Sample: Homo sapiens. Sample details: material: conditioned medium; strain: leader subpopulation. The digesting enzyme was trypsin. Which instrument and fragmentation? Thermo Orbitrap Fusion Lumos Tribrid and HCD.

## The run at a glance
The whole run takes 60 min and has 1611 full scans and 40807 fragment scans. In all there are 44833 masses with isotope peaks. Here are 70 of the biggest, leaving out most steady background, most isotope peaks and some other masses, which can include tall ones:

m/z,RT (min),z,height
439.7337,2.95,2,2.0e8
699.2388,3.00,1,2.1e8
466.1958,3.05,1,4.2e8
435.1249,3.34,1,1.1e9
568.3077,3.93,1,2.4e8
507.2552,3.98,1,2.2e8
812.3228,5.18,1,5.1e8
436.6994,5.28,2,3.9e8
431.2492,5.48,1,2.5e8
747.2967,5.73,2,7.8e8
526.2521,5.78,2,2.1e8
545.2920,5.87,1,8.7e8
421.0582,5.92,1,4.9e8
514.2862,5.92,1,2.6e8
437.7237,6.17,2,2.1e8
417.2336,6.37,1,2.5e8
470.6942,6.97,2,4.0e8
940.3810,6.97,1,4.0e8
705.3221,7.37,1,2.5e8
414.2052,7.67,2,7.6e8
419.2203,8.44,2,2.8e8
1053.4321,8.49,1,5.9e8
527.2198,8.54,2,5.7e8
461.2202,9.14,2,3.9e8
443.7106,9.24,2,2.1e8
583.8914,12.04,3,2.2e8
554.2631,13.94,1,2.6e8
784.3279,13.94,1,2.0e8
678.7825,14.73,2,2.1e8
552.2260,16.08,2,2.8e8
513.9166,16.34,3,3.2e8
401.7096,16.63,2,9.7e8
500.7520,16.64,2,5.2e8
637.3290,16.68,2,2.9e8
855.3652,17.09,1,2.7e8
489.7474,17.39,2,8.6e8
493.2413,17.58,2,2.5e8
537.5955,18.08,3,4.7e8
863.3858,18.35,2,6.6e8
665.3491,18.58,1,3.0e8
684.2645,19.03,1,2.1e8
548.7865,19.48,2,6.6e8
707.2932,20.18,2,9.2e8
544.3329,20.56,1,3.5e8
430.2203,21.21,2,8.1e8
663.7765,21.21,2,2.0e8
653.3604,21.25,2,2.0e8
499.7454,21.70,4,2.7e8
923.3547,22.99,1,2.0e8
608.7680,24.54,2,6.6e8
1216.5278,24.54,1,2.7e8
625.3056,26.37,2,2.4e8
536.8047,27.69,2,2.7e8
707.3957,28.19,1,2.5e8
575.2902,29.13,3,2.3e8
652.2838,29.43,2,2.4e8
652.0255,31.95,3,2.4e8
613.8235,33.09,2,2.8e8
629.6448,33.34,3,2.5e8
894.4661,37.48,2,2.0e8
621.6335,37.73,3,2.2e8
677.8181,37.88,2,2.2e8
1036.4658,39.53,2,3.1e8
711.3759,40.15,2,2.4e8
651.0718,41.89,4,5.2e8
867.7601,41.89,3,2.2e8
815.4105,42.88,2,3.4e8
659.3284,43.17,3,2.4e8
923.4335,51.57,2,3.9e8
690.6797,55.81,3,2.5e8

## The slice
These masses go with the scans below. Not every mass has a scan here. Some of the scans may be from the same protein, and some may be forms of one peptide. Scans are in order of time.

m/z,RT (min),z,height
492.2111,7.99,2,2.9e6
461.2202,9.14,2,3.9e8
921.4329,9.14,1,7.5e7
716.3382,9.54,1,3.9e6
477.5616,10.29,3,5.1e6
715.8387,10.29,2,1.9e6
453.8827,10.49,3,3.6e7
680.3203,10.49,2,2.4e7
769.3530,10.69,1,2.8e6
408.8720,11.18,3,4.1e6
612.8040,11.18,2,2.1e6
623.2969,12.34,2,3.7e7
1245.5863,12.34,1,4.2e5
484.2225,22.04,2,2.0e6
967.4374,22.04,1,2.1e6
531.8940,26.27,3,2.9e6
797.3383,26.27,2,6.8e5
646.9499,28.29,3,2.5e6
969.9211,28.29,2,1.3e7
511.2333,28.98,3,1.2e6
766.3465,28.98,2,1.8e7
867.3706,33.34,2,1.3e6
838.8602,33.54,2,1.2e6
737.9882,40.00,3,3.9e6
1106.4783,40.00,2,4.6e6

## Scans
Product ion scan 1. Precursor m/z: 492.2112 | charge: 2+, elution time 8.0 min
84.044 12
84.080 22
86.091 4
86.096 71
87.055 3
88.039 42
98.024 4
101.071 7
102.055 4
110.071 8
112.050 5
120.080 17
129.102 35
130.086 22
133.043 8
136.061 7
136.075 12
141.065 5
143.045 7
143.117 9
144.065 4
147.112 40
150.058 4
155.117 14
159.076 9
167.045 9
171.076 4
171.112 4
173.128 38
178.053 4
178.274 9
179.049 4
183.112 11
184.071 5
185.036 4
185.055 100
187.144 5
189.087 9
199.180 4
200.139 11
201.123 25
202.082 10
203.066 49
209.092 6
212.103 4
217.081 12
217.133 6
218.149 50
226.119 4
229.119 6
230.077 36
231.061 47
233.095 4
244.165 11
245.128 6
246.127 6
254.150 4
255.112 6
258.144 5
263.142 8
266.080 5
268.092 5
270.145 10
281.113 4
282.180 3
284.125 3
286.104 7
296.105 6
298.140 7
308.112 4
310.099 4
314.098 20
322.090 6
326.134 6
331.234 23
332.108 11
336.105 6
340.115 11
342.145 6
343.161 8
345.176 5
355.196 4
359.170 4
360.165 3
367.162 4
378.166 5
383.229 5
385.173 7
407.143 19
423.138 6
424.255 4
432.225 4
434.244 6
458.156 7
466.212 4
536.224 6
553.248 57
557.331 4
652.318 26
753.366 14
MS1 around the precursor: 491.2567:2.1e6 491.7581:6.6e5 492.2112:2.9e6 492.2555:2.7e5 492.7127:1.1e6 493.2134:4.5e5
Plausible peptides:
#1 DDTVC[Cysteinyl]LAK (prob. 90%)
Annotated peaks:
86.096  immonium L/I
553.248  y4
218.149  y2
203.066  a2
231.061  b2
88.039  a1
147.112  y1
129.102  y1-H2O
652.318  y5
201.123  y2-NH3
331.234  y3
84.080  immonium K-NH3
130.086  y1-NH3
314.098  b3-H2O
407.143  int. C[Cysteinyl]LA
753.366  y6
217.081  int. DT
200.139  y2-H2O
332.108  b3
189.087  int. DT-CO
423.138  int. TVC[Cysteinyl]
322.090  int. VC[Cysteinyl]
536.224  y4-NH3
336.105  int. C[Cysteinyl]L
308.112  int. C[Cysteinyl]L-CO

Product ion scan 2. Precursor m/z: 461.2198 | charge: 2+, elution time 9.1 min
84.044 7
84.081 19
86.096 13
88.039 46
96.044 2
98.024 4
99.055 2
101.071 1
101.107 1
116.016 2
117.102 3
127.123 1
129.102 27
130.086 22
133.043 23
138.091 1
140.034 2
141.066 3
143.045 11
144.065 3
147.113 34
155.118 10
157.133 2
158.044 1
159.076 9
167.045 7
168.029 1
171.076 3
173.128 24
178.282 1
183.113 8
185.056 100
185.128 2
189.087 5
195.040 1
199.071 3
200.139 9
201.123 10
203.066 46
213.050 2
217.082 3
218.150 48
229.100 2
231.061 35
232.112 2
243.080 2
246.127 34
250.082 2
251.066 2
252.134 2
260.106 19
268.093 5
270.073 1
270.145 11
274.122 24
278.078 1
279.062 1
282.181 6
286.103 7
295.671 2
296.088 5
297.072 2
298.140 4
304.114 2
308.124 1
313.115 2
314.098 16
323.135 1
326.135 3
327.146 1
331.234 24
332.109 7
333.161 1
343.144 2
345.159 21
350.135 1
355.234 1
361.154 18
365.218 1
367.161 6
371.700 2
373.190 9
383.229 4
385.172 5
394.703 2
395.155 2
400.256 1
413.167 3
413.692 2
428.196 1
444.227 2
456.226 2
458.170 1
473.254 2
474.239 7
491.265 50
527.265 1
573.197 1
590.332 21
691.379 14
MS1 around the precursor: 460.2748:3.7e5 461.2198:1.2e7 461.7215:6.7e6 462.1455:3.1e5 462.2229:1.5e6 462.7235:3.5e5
Compared with scan 1, this peptide measures about 61.98 Da lighter. Shared peaks include scan 1's b2, b3, y1, y2 and y3. Shifted by that mass: scan 1's y4 to 491.265, y5 to 590.332, y6 to 691.379.
Plausible peptides:
#1 DDTVC[Carbamidomethyl]LAK (prob. 99%)
Annotated peaks:
491.265  y4
218.150  y2
88.039  a1
203.066  a2
231.061  b2
147.113  y1
246.127  int. C[Carbamidomethyl]L-CO
129.102  y1-H2O
274.122  int. C[Carbamidomethyl]L
331.234  y3
133.043  immonium C(cam)
130.086  y1-NH3
590.332  y5
345.159  int. C[Carbamidomethyl]LA
84.081  immonium K-NH3
260.106  int. VC[Carbamidomethyl]
361.154  int. TVC[Carbamidomethyl]
314.098  b3-H2O
691.379  y6
86.096  immonium L/I
201.123  y2-NH3
373.190  int. VC[Carbamidomethyl]L
200.139  y2-H2O
332.109  b3
474.239  y4-NH3
189.087  int. DT-CO
217.082  int. DT
199.071  int. DT-H2O
413.167  b4-H2O
157.133  int. LA-CO
232.112  int. VC[Carbamidomethyl]-CO
444.227  int. VC[Carbamidomethyl]LA
473.254  y4-H2O
304.114  a3
343.144  int. TVC[Carbamidomethyl]-H2O
213.050  b2-H2O
185.128  int. LA
394.703  y7-H2O++
295.671  y5++
101.107  immonium K
573.197  b5-H2O

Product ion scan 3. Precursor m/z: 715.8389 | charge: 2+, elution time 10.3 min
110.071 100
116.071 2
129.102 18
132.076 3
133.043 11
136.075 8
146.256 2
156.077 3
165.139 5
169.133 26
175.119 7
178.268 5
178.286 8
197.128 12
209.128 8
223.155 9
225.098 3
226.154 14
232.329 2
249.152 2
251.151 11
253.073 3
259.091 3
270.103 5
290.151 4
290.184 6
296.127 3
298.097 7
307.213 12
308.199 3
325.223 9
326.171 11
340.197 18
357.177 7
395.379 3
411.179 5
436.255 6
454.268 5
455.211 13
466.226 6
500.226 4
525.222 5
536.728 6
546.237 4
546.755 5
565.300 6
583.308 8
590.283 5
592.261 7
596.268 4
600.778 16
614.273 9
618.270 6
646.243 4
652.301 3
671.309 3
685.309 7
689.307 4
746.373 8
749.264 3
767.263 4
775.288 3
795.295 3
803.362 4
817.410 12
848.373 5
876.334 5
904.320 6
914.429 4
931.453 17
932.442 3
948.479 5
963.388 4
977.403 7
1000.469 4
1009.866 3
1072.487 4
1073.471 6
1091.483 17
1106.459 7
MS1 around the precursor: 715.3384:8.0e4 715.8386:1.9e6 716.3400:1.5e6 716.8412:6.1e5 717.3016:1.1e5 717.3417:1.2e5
Plausible peptides:
#1 KPVEEYANC[Carbamidomethyl]HLA (prob. 99%)
Annotated peaks:
110.071  immonium H
169.133  int. PV-CO
340.197  y3
931.453  b8
1091.483  b9
226.154  b2
455.211  int. PVEE
307.213  b3-H2O
197.128  int. PV
817.410  b7
251.151  int. HL
133.043  immonium C(cam)
326.171  int. PVE
325.223  b3
614.273  y5
223.155  int. HL-CO
746.373  b6
209.128  b2-NH3
136.075  immonium Y
583.308  b5
685.309  y6
298.097  int. C[Carbamidomethyl]H
1106.459  y9
977.403  y8
436.255  b4-H2O
1073.471  b9-H2O
466.226  b8++
565.300  b5-H2O
848.373  y7
525.222  int. NC[Carbamidomethyl]HL
270.103  int. C[Carbamidomethyl]H-CO
411.179  int. C[Carbamidomethyl]HL
454.268  b4
546.237  b9++
500.226  y4
914.429  b8-NH3
671.309  b11++
259.091  int. EE
308.199  b3-NH3

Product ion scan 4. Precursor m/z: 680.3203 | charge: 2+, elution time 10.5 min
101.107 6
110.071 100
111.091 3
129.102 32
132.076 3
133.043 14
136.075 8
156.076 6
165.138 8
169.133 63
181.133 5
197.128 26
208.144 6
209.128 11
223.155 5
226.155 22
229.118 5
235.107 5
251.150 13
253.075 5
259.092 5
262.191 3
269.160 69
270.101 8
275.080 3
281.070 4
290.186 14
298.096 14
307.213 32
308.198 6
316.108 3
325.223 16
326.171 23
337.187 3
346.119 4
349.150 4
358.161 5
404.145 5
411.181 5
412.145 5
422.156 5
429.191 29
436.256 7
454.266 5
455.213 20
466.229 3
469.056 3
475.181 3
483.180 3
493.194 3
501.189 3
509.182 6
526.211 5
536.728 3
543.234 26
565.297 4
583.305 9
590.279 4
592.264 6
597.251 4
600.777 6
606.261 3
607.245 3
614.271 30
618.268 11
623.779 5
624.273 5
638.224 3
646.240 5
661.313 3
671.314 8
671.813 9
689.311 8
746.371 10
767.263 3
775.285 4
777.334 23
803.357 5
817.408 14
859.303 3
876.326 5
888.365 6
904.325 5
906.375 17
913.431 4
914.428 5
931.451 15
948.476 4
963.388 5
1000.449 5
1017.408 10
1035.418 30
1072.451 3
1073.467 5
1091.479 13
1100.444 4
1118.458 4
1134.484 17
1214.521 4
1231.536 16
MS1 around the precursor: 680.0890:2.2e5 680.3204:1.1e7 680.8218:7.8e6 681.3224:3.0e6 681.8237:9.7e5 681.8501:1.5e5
Compared with scan 3, this peptide measures about 71.04 Da lighter. The peaks in common include scan 3's b3, b4, b5, b6, b7, b8, b8++ and b9. Moved by the same mass: that scan's y3 to 269.160 (y2 here), y4 to 429.191 (y3 here), y5 to 543.234 (y4 here), y6 to 614.271 (y5 here), y7 to 777.334 (y6 here).
Plausible peptides:
#1 KPVEEYANC[Carbamidomethyl]HL (prob. 99%)
Annotated peaks:
110.071  immonium H
269.160  y2
169.133  int. PV-CO
307.213  b3-H2O
1035.418  y8
614.271  y5
429.191  y3
197.128  int. PV
543.234  y4
777.334  y6
326.171  int. PVE
226.155  b2
455.213  int. PVEE
906.375  y7
1134.484  y9
1231.536  y10
325.223  b3
931.451  b8
133.043  immonium C(cam)
298.096  int. C[Carbamidomethyl]H
817.408  b7
1091.479  b9
251.150  y2-H2O
209.128  b2-NH3
746.371  b6
1017.408  y8-H2O
583.305  b5
671.813  precursor-NH3++
689.311  int. PVEEYA
136.075  immonium Y
270.101  int. C[Carbamidomethyl]H-CO
671.314  precursor-H2O++
436.256  b4-H2O
888.365  y7-H2O
101.107  a1
208.144  b2-H2O
509.182  int. YANC[Carbamidomethyl]
308.198  b3-NH3
422.156  int. EEY
914.428  b8-NH3
259.092  int. EE
404.145  int. EEY-H2O
454.266  b4
526.211  y4-NH3
1073.467  b9-H2O
229.118  int. VE
411.181  y3-H2O
358.161  int. VEE
235.107  int. YA
1214.521  y10-NH3
913.431  b8-H2O
346.119  int. ANC[Carbamidomethyl]
349.150  int. YAN
565.297  b5-H2O
275.080  int. NC[Carbamidomethyl]
493.194  int. EEYA
483.180  int. ANC[Carbamidomethyl]H
606.261  b10-NH3++
466.229  b8++

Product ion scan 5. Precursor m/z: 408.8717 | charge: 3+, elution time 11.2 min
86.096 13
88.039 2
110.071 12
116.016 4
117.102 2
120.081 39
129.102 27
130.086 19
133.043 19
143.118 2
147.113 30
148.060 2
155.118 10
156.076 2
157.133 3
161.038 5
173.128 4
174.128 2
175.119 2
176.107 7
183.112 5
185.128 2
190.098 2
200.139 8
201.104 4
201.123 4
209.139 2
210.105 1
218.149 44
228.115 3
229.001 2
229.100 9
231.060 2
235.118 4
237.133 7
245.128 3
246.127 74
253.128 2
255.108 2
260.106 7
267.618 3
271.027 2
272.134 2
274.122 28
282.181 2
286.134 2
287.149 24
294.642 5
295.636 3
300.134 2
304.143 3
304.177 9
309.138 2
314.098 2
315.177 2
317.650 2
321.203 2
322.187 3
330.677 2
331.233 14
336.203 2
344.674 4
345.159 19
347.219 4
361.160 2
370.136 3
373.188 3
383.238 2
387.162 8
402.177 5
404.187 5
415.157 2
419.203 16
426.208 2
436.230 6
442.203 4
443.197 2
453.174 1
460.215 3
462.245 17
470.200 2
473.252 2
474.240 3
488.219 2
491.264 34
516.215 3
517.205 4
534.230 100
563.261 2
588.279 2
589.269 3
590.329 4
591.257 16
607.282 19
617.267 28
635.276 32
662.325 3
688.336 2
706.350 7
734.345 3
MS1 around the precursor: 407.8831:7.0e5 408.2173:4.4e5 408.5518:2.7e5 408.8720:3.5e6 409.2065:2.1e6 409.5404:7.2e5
Compared with scan 2, the neutral mass is about 303.17 Da heavier. The peaks in common include that scan's y1, y2, y3, y4 and y5. Shifted by that mass: that scan's b2 to 534.230 (b4 here), b3 to 635.276 (b5 here).
Plausible peptides:
#1 FRDDTVC[Carbamidomethyl]LAK (prob. 99%)
Annotated peaks:
534.230  b4
246.127  int. C[Carbamidomethyl]L-CO
218.149  y2
120.081  immonium F
491.264  y4
635.276  b5
147.113  y1
617.267  b5-H2O
274.122  int. C[Carbamidomethyl]L
129.102  y1-H2O
287.149  b2-NH3
130.086  y1-NH3
607.282  a5
345.159  int. C[Carbamidomethyl]LA
133.043  immonium C(cam)
419.203  b3
331.233  y3
86.096  immonium L/I
304.177  b2
387.162  int. RDD
200.139  y2-H2O
706.350  a6
260.106  int. VC[Carbamidomethyl]
402.177  b3-NH3
517.205  b4-NH3
201.123  y2-NH3
590.329  y5
474.240  y4-NH3
516.215  b4-H2O
157.133  int. LA-CO
373.188  int. VC[Carbamidomethyl]L
734.345  b6
267.618  b4++
231.060  int. DD
88.039  immonium D
309.138  b5-H2O++
272.134  int. RD
473.252  y4-H2O
185.128  int. LA
210.105  b3++

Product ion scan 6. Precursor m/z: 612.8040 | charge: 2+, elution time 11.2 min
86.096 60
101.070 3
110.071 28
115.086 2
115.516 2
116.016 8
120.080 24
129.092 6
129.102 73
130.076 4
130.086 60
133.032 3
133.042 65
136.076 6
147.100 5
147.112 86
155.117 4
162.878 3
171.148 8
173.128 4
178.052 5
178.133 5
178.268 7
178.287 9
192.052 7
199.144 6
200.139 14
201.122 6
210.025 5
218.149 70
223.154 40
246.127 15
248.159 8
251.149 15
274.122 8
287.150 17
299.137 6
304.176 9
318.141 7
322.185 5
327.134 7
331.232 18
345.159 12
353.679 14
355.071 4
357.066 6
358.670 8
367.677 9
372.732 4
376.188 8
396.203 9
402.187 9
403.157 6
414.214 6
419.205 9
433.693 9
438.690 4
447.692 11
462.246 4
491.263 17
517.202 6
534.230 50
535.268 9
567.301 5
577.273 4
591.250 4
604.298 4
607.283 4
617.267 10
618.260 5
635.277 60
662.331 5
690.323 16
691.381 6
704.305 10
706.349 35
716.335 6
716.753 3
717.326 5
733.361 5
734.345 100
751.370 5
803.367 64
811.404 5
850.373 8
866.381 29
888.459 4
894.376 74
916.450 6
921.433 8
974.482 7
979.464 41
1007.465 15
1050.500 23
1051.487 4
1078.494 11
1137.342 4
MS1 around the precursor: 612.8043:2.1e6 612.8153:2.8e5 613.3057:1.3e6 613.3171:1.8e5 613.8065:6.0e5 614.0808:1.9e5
The same neutral mass as scan 5, in a different charge state and at about the same time. Recurring here: scan 5's b3, b4, b5, b6, y1, y2, y3 and y4.
Plausible peptides:
#1 FRDDTVC[Carbamidomethyl]LAK (prob. 99%)
Annotated peaks:
734.345  b6
147.112  y1
894.376  b7
129.102  y1-H2O
218.149  y2
133.042  immonium C(cam)
635.277  b5
130.086  y1-NH3
86.096  immonium L/I
534.230  b4
979.464  a8
706.349  a6
866.381  a7
120.080  immonium F
1050.500  a9
331.232  y3
287.150  b2-NH3
491.263  y4
246.127  int. C[Carbamidomethyl]L-CO
1007.465  b8
200.139  y2-H2O
345.159  int. C[Carbamidomethyl]LA
1078.494  b9
447.692  b7++
617.267  b5-H2O
304.176  b2
367.677  b6++
419.205  b3
274.122  int. C[Carbamidomethyl]L
358.670  b6-H2O++
921.433  y8
318.141  b5++
691.381  y6
201.122  y2-NH3
716.335  b6-H2O
517.202  b4-NH3
717.326  b6-NH3
438.690  b7-H2O++
607.283  a5
604.298  precursor-NH3++

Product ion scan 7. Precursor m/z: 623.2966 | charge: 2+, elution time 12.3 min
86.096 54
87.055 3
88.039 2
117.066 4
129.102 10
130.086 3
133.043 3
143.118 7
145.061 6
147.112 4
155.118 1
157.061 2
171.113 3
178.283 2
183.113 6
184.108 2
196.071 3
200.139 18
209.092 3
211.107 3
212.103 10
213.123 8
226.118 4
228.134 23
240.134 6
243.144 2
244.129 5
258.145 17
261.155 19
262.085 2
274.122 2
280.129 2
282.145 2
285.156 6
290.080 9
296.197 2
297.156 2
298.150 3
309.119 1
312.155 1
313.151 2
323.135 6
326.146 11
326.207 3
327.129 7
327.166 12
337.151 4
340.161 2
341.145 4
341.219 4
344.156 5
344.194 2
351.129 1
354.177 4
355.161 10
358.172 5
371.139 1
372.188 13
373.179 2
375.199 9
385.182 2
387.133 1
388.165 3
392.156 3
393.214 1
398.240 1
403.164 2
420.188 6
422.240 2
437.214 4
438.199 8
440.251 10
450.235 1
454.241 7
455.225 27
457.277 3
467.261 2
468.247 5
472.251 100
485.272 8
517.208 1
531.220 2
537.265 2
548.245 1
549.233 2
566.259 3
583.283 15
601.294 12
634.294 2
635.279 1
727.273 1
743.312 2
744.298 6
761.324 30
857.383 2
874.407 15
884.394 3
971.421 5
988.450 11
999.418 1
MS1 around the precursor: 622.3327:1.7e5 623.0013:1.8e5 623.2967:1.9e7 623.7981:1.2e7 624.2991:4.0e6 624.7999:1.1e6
Plausible peptides:
#1 SGLNLC[Carbamidomethyl]EPNNK (prob. 99%)
Annotated peaks:
472.251  y4
86.096  immonium L/I
761.324  y6
455.225  y4-NH3
228.134  int. LN
261.155  y2
200.139  int. LN-CO
258.145  b3
583.283  y5-H2O
874.407  y7
372.188  b4
601.294  y5
988.450  y8
326.146  int. PNN
212.103  int. PN
129.102  y1-H2O
355.161  b4-NH3
375.199  y3
290.080  int. C[Carbamidomethyl]E
485.272  b5
454.241  y4-H2O
143.118  int. GL-CO
744.298  y6-NH3
145.061  b2
240.134  b3-H2O
285.156  int. GLN
323.135  int. EPN-H2O
244.129  y2-NH3
971.421  y8-NH3
358.172  y3-NH3
468.247  b5-NH3
354.177  b4-H2O
147.112  y1
341.145  int. EPN
117.066  a2
341.219  int. LNL
133.043  immonium C(cam)
457.277  a5
388.165  int. NLC[Carbamidomethyl]
130.086  y1-NH3
87.055  immonium N
171.113  int. GL
262.085  int. C[Carbamidomethyl]E-CO
274.122  int. LC[Carbamidomethyl]
403.164  int. LC[Carbamidomethyl]E
184.108  int. PN-CO
243.144  y2-H2O
467.261  b5-H2O
857.383  y7-NH3
743.312  y6-H2O
344.194  a4
398.240  int. GLNL
517.208  int. NLC[Carbamidomethyl]E
387.133  int. C[Carbamidomethyl]EP

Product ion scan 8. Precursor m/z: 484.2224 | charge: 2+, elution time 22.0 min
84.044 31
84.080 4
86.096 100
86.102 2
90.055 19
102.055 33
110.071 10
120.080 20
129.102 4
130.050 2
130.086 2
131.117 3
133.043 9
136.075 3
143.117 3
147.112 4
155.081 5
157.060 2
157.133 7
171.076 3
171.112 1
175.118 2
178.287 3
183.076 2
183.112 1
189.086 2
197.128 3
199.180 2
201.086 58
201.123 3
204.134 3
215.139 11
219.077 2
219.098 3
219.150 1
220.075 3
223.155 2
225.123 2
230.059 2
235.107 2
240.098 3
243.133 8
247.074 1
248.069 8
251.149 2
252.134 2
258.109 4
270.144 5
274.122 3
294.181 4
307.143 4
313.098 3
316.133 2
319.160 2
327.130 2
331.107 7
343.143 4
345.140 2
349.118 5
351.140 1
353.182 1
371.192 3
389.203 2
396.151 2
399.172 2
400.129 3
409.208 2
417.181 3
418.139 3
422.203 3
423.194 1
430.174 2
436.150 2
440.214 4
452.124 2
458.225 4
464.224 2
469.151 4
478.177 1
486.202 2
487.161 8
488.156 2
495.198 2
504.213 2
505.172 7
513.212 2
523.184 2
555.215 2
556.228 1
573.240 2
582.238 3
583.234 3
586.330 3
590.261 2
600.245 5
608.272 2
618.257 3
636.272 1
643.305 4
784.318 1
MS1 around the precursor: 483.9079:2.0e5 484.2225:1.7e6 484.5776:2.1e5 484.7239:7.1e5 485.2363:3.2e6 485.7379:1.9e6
Plausible peptides:
#1 C[Carbamidomethyl]STSSLLEA (prob. 99%)
Annotated peaks:
86.096  immonium L/I
201.086  y2-H2O
102.055  immonium E
84.044  immonium E-H2O
90.055  y1
215.139  int. LE-CO
133.043  a1
248.069  b2
243.133  int. LE
505.172  b5-H2O
331.107  b3-H2O
349.118  b3
418.139  b4-H2O
618.257  b6-H2O
201.123  int. SL
171.076  int. ST-H2O
220.075  a2
219.098  y2
230.059  b2-H2O
523.184  b5
608.272  a6
436.150  b4
189.086  int. ST
225.123  int. LE-H2O
389.203  int. TSSL
183.112  int. SL-H2O
636.272  b6

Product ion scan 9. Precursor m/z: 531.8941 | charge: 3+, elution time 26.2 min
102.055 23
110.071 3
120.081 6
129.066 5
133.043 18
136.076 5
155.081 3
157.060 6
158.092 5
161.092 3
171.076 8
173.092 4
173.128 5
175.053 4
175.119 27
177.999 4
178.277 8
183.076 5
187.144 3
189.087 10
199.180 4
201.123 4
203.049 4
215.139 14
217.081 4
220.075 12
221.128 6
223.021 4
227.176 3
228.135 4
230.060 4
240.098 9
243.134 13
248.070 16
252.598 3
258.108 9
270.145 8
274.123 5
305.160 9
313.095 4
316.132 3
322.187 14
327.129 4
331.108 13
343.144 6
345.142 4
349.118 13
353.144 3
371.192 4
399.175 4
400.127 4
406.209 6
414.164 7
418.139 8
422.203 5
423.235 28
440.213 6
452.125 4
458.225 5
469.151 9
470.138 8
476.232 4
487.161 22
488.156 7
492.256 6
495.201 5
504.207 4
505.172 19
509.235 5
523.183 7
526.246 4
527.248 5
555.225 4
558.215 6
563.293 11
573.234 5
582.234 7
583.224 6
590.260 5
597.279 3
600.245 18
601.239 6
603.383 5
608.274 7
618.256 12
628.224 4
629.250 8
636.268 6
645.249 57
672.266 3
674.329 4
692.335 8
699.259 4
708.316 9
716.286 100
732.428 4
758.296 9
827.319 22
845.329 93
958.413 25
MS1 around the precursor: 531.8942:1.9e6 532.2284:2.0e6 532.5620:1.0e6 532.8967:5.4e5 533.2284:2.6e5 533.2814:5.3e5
Relative to scan 8, the neutral mass is about 626.23 Da heavier. The peaks in common include scan 8's b2, b3, b5 and b6. Shifted by that mass: that scan's y1 to 716.286 (y5 here), y2 to 845.329 (y6 here).
Plausible peptides:
#1 C[Carbamidomethyl]STSSLLEAC[Cysteinyl]TFR (prob. 90%)
Annotated peaks:
716.286  y5
845.329  y6
645.249  y4
423.235  y3
175.119  y1
958.413  y7
102.055  immonium E
827.319  y6-H2O
505.172  b5-H2O
133.043  a1
248.070  b2
322.187  y2
215.139  int. LE-CO
349.118  b3
331.108  b3-H2O
243.134  int. LE
220.075  a2
618.256  b6-H2O
189.087  int. ST
708.316  y12-H2O++
305.160  y2-NH3
418.139  b4-H2O
171.076  int. ST-H2O
523.183  b5
608.274  a6
414.164  y6-H2O++
120.081  immonium F
406.209  y3-NH3
636.268  b6
158.092  y1-NH3
173.128  int. SL-CO
527.248  y8-H2O++
230.060  b2-H2O
699.259  y5-NH3
628.224  y4-NH3
201.123  int. SL
199.180  int. LL-CO
161.092  int. ST-CO
227.176  int. LL

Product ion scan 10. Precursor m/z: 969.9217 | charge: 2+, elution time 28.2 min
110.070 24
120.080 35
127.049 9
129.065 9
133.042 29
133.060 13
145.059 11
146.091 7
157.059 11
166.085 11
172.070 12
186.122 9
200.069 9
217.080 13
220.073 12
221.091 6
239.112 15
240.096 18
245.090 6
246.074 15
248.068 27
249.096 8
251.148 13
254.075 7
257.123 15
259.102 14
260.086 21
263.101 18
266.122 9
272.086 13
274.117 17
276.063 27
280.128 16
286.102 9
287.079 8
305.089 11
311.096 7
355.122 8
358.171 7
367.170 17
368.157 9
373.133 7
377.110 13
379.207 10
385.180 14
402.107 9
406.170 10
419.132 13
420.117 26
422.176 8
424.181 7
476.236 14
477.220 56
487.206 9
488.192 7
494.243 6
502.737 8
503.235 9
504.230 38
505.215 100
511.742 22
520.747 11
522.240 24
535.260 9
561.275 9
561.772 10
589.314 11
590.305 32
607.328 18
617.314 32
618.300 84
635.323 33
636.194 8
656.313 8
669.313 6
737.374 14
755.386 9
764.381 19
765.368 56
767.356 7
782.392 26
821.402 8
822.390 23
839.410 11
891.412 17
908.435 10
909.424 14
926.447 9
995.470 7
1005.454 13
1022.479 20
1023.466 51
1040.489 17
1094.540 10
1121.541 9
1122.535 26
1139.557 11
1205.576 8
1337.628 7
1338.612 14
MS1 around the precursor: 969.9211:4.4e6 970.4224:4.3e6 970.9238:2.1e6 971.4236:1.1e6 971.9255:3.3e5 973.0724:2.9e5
Plausible peptides:
#1 QQQHLFGSNVTDC[Carbamidomethyl]SGNF (prob. 99%)
Annotated peaks:
505.215  b4-NH3
618.300  b5-NH3
765.368  b6-NH3
1023.466  b9-NH3
504.230  b4-H2O
120.080  immonium F
635.323  b5
617.314  b5-H2O
133.042  immonium C(cam)
276.063  int. DC[Carbamidomethyl]
248.068  int. C[Carbamidomethyl]S
782.392  b6
1122.535  b10-NH3
420.117  int. DC[Carbamidomethyl]SG
522.240  b4
110.070  immonium H
822.390  b7-NH3
511.742  b9-H2O++
1022.479  b9-H2O
764.381  b6-H2O
607.328  a5
240.096  b2-NH3
263.101  y2-NH3
367.170  b3-H2O
1040.489  b9
280.128  y2
257.123  b2
239.112  b2-H2O
259.102  int. GSN
385.180  b3
909.424  b8-NH3
1338.612  b12-NH3
217.080  int. TD
377.110  int. TDC[Carbamidomethyl]
251.148  int. HL
419.132  int. C[Carbamidomethyl]SGN
172.070  int. GN
220.073  int. C[Carbamidomethyl]S-CO
305.089  int. C[Carbamidomethyl]SG
839.410  b7
166.085  y1
520.747  b9++
145.059  int. GS
1139.557  b10
379.207  int. QHL
561.772  b10-NH3++
406.170  y4-H2O
908.435  b8-H2O
926.447  b8
368.157  b3-NH3
1121.541  b10-H2O
561.275  b10-H2O++
127.049  int. GS-H2O
266.122  int. QH
287.079  int. C[Carbamidomethyl]SG-H2O
821.402  b7-H2O
424.181  y4
358.171  int. GSNV
1337.628  b12-H2O
494.243  a4
669.313  b12-H2O++

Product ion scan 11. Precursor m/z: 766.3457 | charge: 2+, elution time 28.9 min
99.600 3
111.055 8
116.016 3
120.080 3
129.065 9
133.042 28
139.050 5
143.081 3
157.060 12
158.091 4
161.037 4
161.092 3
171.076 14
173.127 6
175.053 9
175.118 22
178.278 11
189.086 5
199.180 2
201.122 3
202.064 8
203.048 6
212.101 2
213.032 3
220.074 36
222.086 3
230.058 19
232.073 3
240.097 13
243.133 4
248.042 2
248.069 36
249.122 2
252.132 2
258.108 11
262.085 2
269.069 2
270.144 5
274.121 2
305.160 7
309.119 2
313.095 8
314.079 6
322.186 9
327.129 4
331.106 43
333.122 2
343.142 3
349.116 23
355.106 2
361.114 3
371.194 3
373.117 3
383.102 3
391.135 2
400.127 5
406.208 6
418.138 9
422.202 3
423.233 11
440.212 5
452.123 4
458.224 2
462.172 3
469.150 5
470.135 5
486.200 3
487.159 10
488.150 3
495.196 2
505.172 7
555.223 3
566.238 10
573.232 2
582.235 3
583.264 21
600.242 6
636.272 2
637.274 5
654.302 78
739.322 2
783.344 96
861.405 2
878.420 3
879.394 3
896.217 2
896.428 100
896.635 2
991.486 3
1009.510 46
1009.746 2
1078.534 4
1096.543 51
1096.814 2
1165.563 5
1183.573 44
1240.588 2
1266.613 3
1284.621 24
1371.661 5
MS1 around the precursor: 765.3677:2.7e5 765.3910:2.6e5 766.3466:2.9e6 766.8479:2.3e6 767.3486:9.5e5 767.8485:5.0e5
Relative to scan 9, this peptide measures about 61.98 Da lighter. Recurring here: scan 9's b2, b3, y1, y2 and y3. Shifted by that mass: that scan's y4 to 583.264, y5 to 654.302, y6 to 783.344, y7 to 896.428.
Plausible peptides:
#1 C[Carbamidomethyl]STSSLLEAC[Carbamidomethyl]TFR (prob. 99%)
Annotated peaks:
896.428  y7
783.344  y6
654.302  y5
1096.543  y9
1009.510  y8
1183.573  y10
331.106  b3-H2O
220.074  a2
248.069  b2
133.042  a1
1284.621  y11
349.116  b3
175.118  y1
583.264  y4
230.058  b2-H2O
171.076  int. ST-H2O
423.233  y3
566.238  y4-NH3
322.186  y2
418.138  b4-H2O
505.172  b5-H2O
305.160  y2-NH3
406.208  y3-NH3
173.127  int. SL-CO
1165.563  y10-H2O
637.274  y5-NH3
189.086  int. ST
1371.661  y12
158.091  y1-NH3
243.133  int. LE
1078.534  y9-H2O
120.080  immonium F
1266.613  y11-H2O
232.073  int. AC[Carbamidomethyl]
878.420  y7-H2O
161.092  int. ST-CO
201.122  int. SL
879.394  y7-NH3
361.114  int. EAC[Carbamidomethyl]
262.085  int. C[Carbamidomethyl]T
333.122  int. AC[Carbamidomethyl]T
249.122  int. TF

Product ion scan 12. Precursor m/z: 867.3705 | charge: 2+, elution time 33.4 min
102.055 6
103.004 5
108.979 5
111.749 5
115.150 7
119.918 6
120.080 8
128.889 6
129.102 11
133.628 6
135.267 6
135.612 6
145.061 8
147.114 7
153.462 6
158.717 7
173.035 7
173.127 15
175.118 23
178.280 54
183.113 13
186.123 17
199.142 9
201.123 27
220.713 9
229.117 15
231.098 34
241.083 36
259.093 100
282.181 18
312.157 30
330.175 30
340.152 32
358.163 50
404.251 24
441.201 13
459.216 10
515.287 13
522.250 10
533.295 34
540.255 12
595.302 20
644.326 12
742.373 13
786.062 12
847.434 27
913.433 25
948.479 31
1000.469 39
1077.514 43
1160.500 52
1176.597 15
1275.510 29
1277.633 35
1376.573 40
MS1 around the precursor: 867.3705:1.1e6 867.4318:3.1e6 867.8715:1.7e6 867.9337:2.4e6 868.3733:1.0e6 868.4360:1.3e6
Plausible peptides:
#1 GSNVTDC[Carbamidomethyl]SGNFC[Carbamidomethyl]LFR (prob. 99%)
Annotated peaks:
1160.500  y9
1376.573  y11
1000.469  y8
1275.510  y10
913.433  y7
175.118  y1
595.302  y4
742.373  y5
459.216  b5
120.080  immonium F
145.061  b2

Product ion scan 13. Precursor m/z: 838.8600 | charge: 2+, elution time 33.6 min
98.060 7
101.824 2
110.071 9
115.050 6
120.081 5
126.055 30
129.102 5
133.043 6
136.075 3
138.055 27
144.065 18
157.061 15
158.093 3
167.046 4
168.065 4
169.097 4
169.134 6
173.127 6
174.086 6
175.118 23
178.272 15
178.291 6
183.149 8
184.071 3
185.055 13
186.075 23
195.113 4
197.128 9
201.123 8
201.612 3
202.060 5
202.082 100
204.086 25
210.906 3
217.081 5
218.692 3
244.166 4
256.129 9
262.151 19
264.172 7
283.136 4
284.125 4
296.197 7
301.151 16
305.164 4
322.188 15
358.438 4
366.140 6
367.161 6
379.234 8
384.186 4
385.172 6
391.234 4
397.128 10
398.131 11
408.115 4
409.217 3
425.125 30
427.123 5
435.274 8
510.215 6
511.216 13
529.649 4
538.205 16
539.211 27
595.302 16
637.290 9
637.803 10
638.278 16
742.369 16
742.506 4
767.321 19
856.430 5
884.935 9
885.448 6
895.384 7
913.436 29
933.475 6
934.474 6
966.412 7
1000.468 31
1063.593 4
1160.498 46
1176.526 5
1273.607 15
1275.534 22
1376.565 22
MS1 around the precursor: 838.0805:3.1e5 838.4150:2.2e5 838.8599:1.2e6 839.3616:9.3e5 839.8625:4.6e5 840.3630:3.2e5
Compared with scan 12, this peptide measures about 57.02 Da lighter. The peaks in common include scan 12's y1, y4, y5, y7, y8, y9, y10 and y11.
Plausible peptides:
#1 SNVTDC[Carbamidomethyl]SGNFC[Carbamidomethyl]LFR (prob. 99%)
Annotated peaks:
202.082  b2
1160.498  y9
1000.468  y8
913.436  y7
175.118  y1
1376.565  y11
1275.534  y10
742.369  y5
595.302  y4
301.151  b3
322.188  y2
185.055  b2-NH3
435.274  y3
201.123  int. VT
174.086  a2
173.127  int. VT-CO
385.172  b4-NH3
133.043  immonium C(cam)
120.081  immonium F
217.081  int. TD
305.164  y2-NH3
284.125  b3-NH3
283.136  b3-H2O
384.186  b4-H2O
158.093  y1-NH3
184.071  b2-H2O

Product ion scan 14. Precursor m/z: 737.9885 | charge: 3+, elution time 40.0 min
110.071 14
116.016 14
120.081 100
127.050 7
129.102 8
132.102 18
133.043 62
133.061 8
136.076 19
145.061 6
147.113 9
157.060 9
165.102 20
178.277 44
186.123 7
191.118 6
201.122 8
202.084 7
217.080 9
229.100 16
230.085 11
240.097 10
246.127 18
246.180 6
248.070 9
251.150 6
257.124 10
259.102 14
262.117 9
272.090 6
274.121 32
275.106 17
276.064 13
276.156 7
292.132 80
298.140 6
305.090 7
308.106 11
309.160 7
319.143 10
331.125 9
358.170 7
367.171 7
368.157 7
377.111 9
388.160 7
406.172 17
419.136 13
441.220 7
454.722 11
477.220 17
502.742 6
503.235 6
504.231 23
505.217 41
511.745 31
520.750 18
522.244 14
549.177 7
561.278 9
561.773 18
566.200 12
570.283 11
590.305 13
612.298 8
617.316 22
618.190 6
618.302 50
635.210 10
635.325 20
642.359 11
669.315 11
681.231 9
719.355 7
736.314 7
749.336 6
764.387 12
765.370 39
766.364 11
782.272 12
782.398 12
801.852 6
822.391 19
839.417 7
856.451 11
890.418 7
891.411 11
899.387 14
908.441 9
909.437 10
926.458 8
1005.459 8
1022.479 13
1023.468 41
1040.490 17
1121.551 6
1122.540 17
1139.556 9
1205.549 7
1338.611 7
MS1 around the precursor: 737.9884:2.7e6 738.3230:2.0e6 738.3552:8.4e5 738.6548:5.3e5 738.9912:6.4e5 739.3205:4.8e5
Relative to scan 10, this peptide measures about 273.11 Da heavier. Recurring here: scan 10's b2, b4, b5, b6, b7, b9, b9++ and b10.
Plausible peptides:
#1 QQQHLFGSNVTDC[Carbamidomethyl]SGNFC[Carbamidomethyl]L (prob. 99%)
Annotated peaks:
120.081  immonium F
292.132  y2
133.043  immonium C(cam)
618.302  b5-NH3
505.217  b4-NH3
1023.468  b9-NH3
765.370  b6-NH3
274.121  y2-H2O
511.745  b9-H2O++
504.231  b4-H2O
617.316  b5-H2O
635.325  b5
822.391  b7-NH3
561.773  b10-NH3++
520.750  b9++
132.102  y1
1122.540  b10-NH3
406.172  int. FGSN
1040.490  b9
110.071  immonium H
259.102  int. GSN
522.244  b4
419.136  int. C[Carbamidomethyl]SGN
1022.479  b9-H2O
276.064  int. DC[Carbamidomethyl]
764.387  b6-H2O
782.398  b6
669.315  b12-H2O++
454.722  b8-H2O++
308.106  int. FC[Carbamidomethyl]
570.283  b10++
257.124  b2
909.437  b8-H2O iso1
240.097  b2-NH3
217.080  int. TD
248.070  int. C[Carbamidomethyl]S
1139.556  b10
908.441  b8-H2O
262.117  int. NF
377.111  int. TDC[Carbamidomethyl]
561.278  b10-H2O++
201.122  int. VT
612.298  b11-NH3++
839.417  b7
358.170  int. GSNV
368.157  b3-NH3
309.160  b5-H2O++
367.171  b3-H2O
305.090  int. C[Carbamidomethyl]SG
127.050  int. GS-H2O
1338.611  b12-NH3
202.084  int. SN
145.061  int. GS
749.336  b13-H2O++
1121.551  b10-H2O
251.150  int. HL
801.852  b14++

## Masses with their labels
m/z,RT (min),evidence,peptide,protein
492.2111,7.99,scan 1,DDTVC[Cysteinyl]LAK,TF
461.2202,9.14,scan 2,DDTVC[Carbamidomethyl]LAK,TF
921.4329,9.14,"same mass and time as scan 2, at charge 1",DDTVC[Carbamidomethyl]LAK,TF
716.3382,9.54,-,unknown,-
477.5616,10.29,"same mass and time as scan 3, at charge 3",KPVEEYANC[Carbamidomethyl]HLA,TF
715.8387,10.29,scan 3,KPVEEYANC[Carbamidomethyl]HLA,TF
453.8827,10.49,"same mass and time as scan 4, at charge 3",KPVEEYANC[Carbamidomethyl]HL,TF
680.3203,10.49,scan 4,KPVEEYANC[Carbamidomethyl]HL,TF
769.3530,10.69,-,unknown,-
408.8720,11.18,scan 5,FRDDTVC[Carbamidomethyl]LAK,TF
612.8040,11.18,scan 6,FRDDTVC[Carbamidomethyl]LAK,TF
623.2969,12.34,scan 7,SGLNLC[Carbamidomethyl]EPNNK,TF
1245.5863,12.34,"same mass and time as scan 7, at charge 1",SGLNLC[Carbamidomethyl]EPNNK,TF
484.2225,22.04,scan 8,C[Carbamidomethyl]STSSLLEA,TF
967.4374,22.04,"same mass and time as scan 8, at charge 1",C[Carbamidomethyl]STSSLLEA,TF
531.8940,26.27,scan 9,C[Carbamidomethyl]STSSLLEAC[Cysteinyl]TFR,TF
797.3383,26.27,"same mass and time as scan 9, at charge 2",C[Carbamidomethyl]STSSLLEAC[Cysteinyl]TFR,TF
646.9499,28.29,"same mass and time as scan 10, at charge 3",QQQHLFGSNVTDC[Carbamidomethyl]SGNF,TF
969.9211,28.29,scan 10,QQQHLFGSNVTDC[Carbamidomethyl]SGNF,TF
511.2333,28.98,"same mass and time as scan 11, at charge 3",C[Carbamidomethyl]STSSLLEAC[Carbamidomethyl]TFR,TF
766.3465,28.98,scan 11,C[Carbamidomethyl]STSSLLEAC[Carbamidomethyl]TFR,TF
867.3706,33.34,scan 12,GSNVTDC[Carbamidomethyl]SGNFC[Carbamidomethyl]LFR,TF
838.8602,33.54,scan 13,SNVTDC[Carbamidomethyl]SGNFC[Carbamidomethyl]LFR,TF
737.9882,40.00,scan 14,QQQHLFGSNVTDC[Carbamidomethyl]SGNFC[Carbamidomethyl]L,TF
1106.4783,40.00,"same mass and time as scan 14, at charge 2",QQQHLFGSNVTDC[Carbamidomethyl]SGNFC[Carbamidomethyl]L,TF

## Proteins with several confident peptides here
- Scans 1, 2, 3, 4, 5, 6, 7, 8, 9, 10, 11, 12, 13 and 14: 11 peptides of Serotransferrin (TF, P02787). These scans cover residues 520-530, 588-599, 622-642, 650-659 and 684-696 of its 698 residues.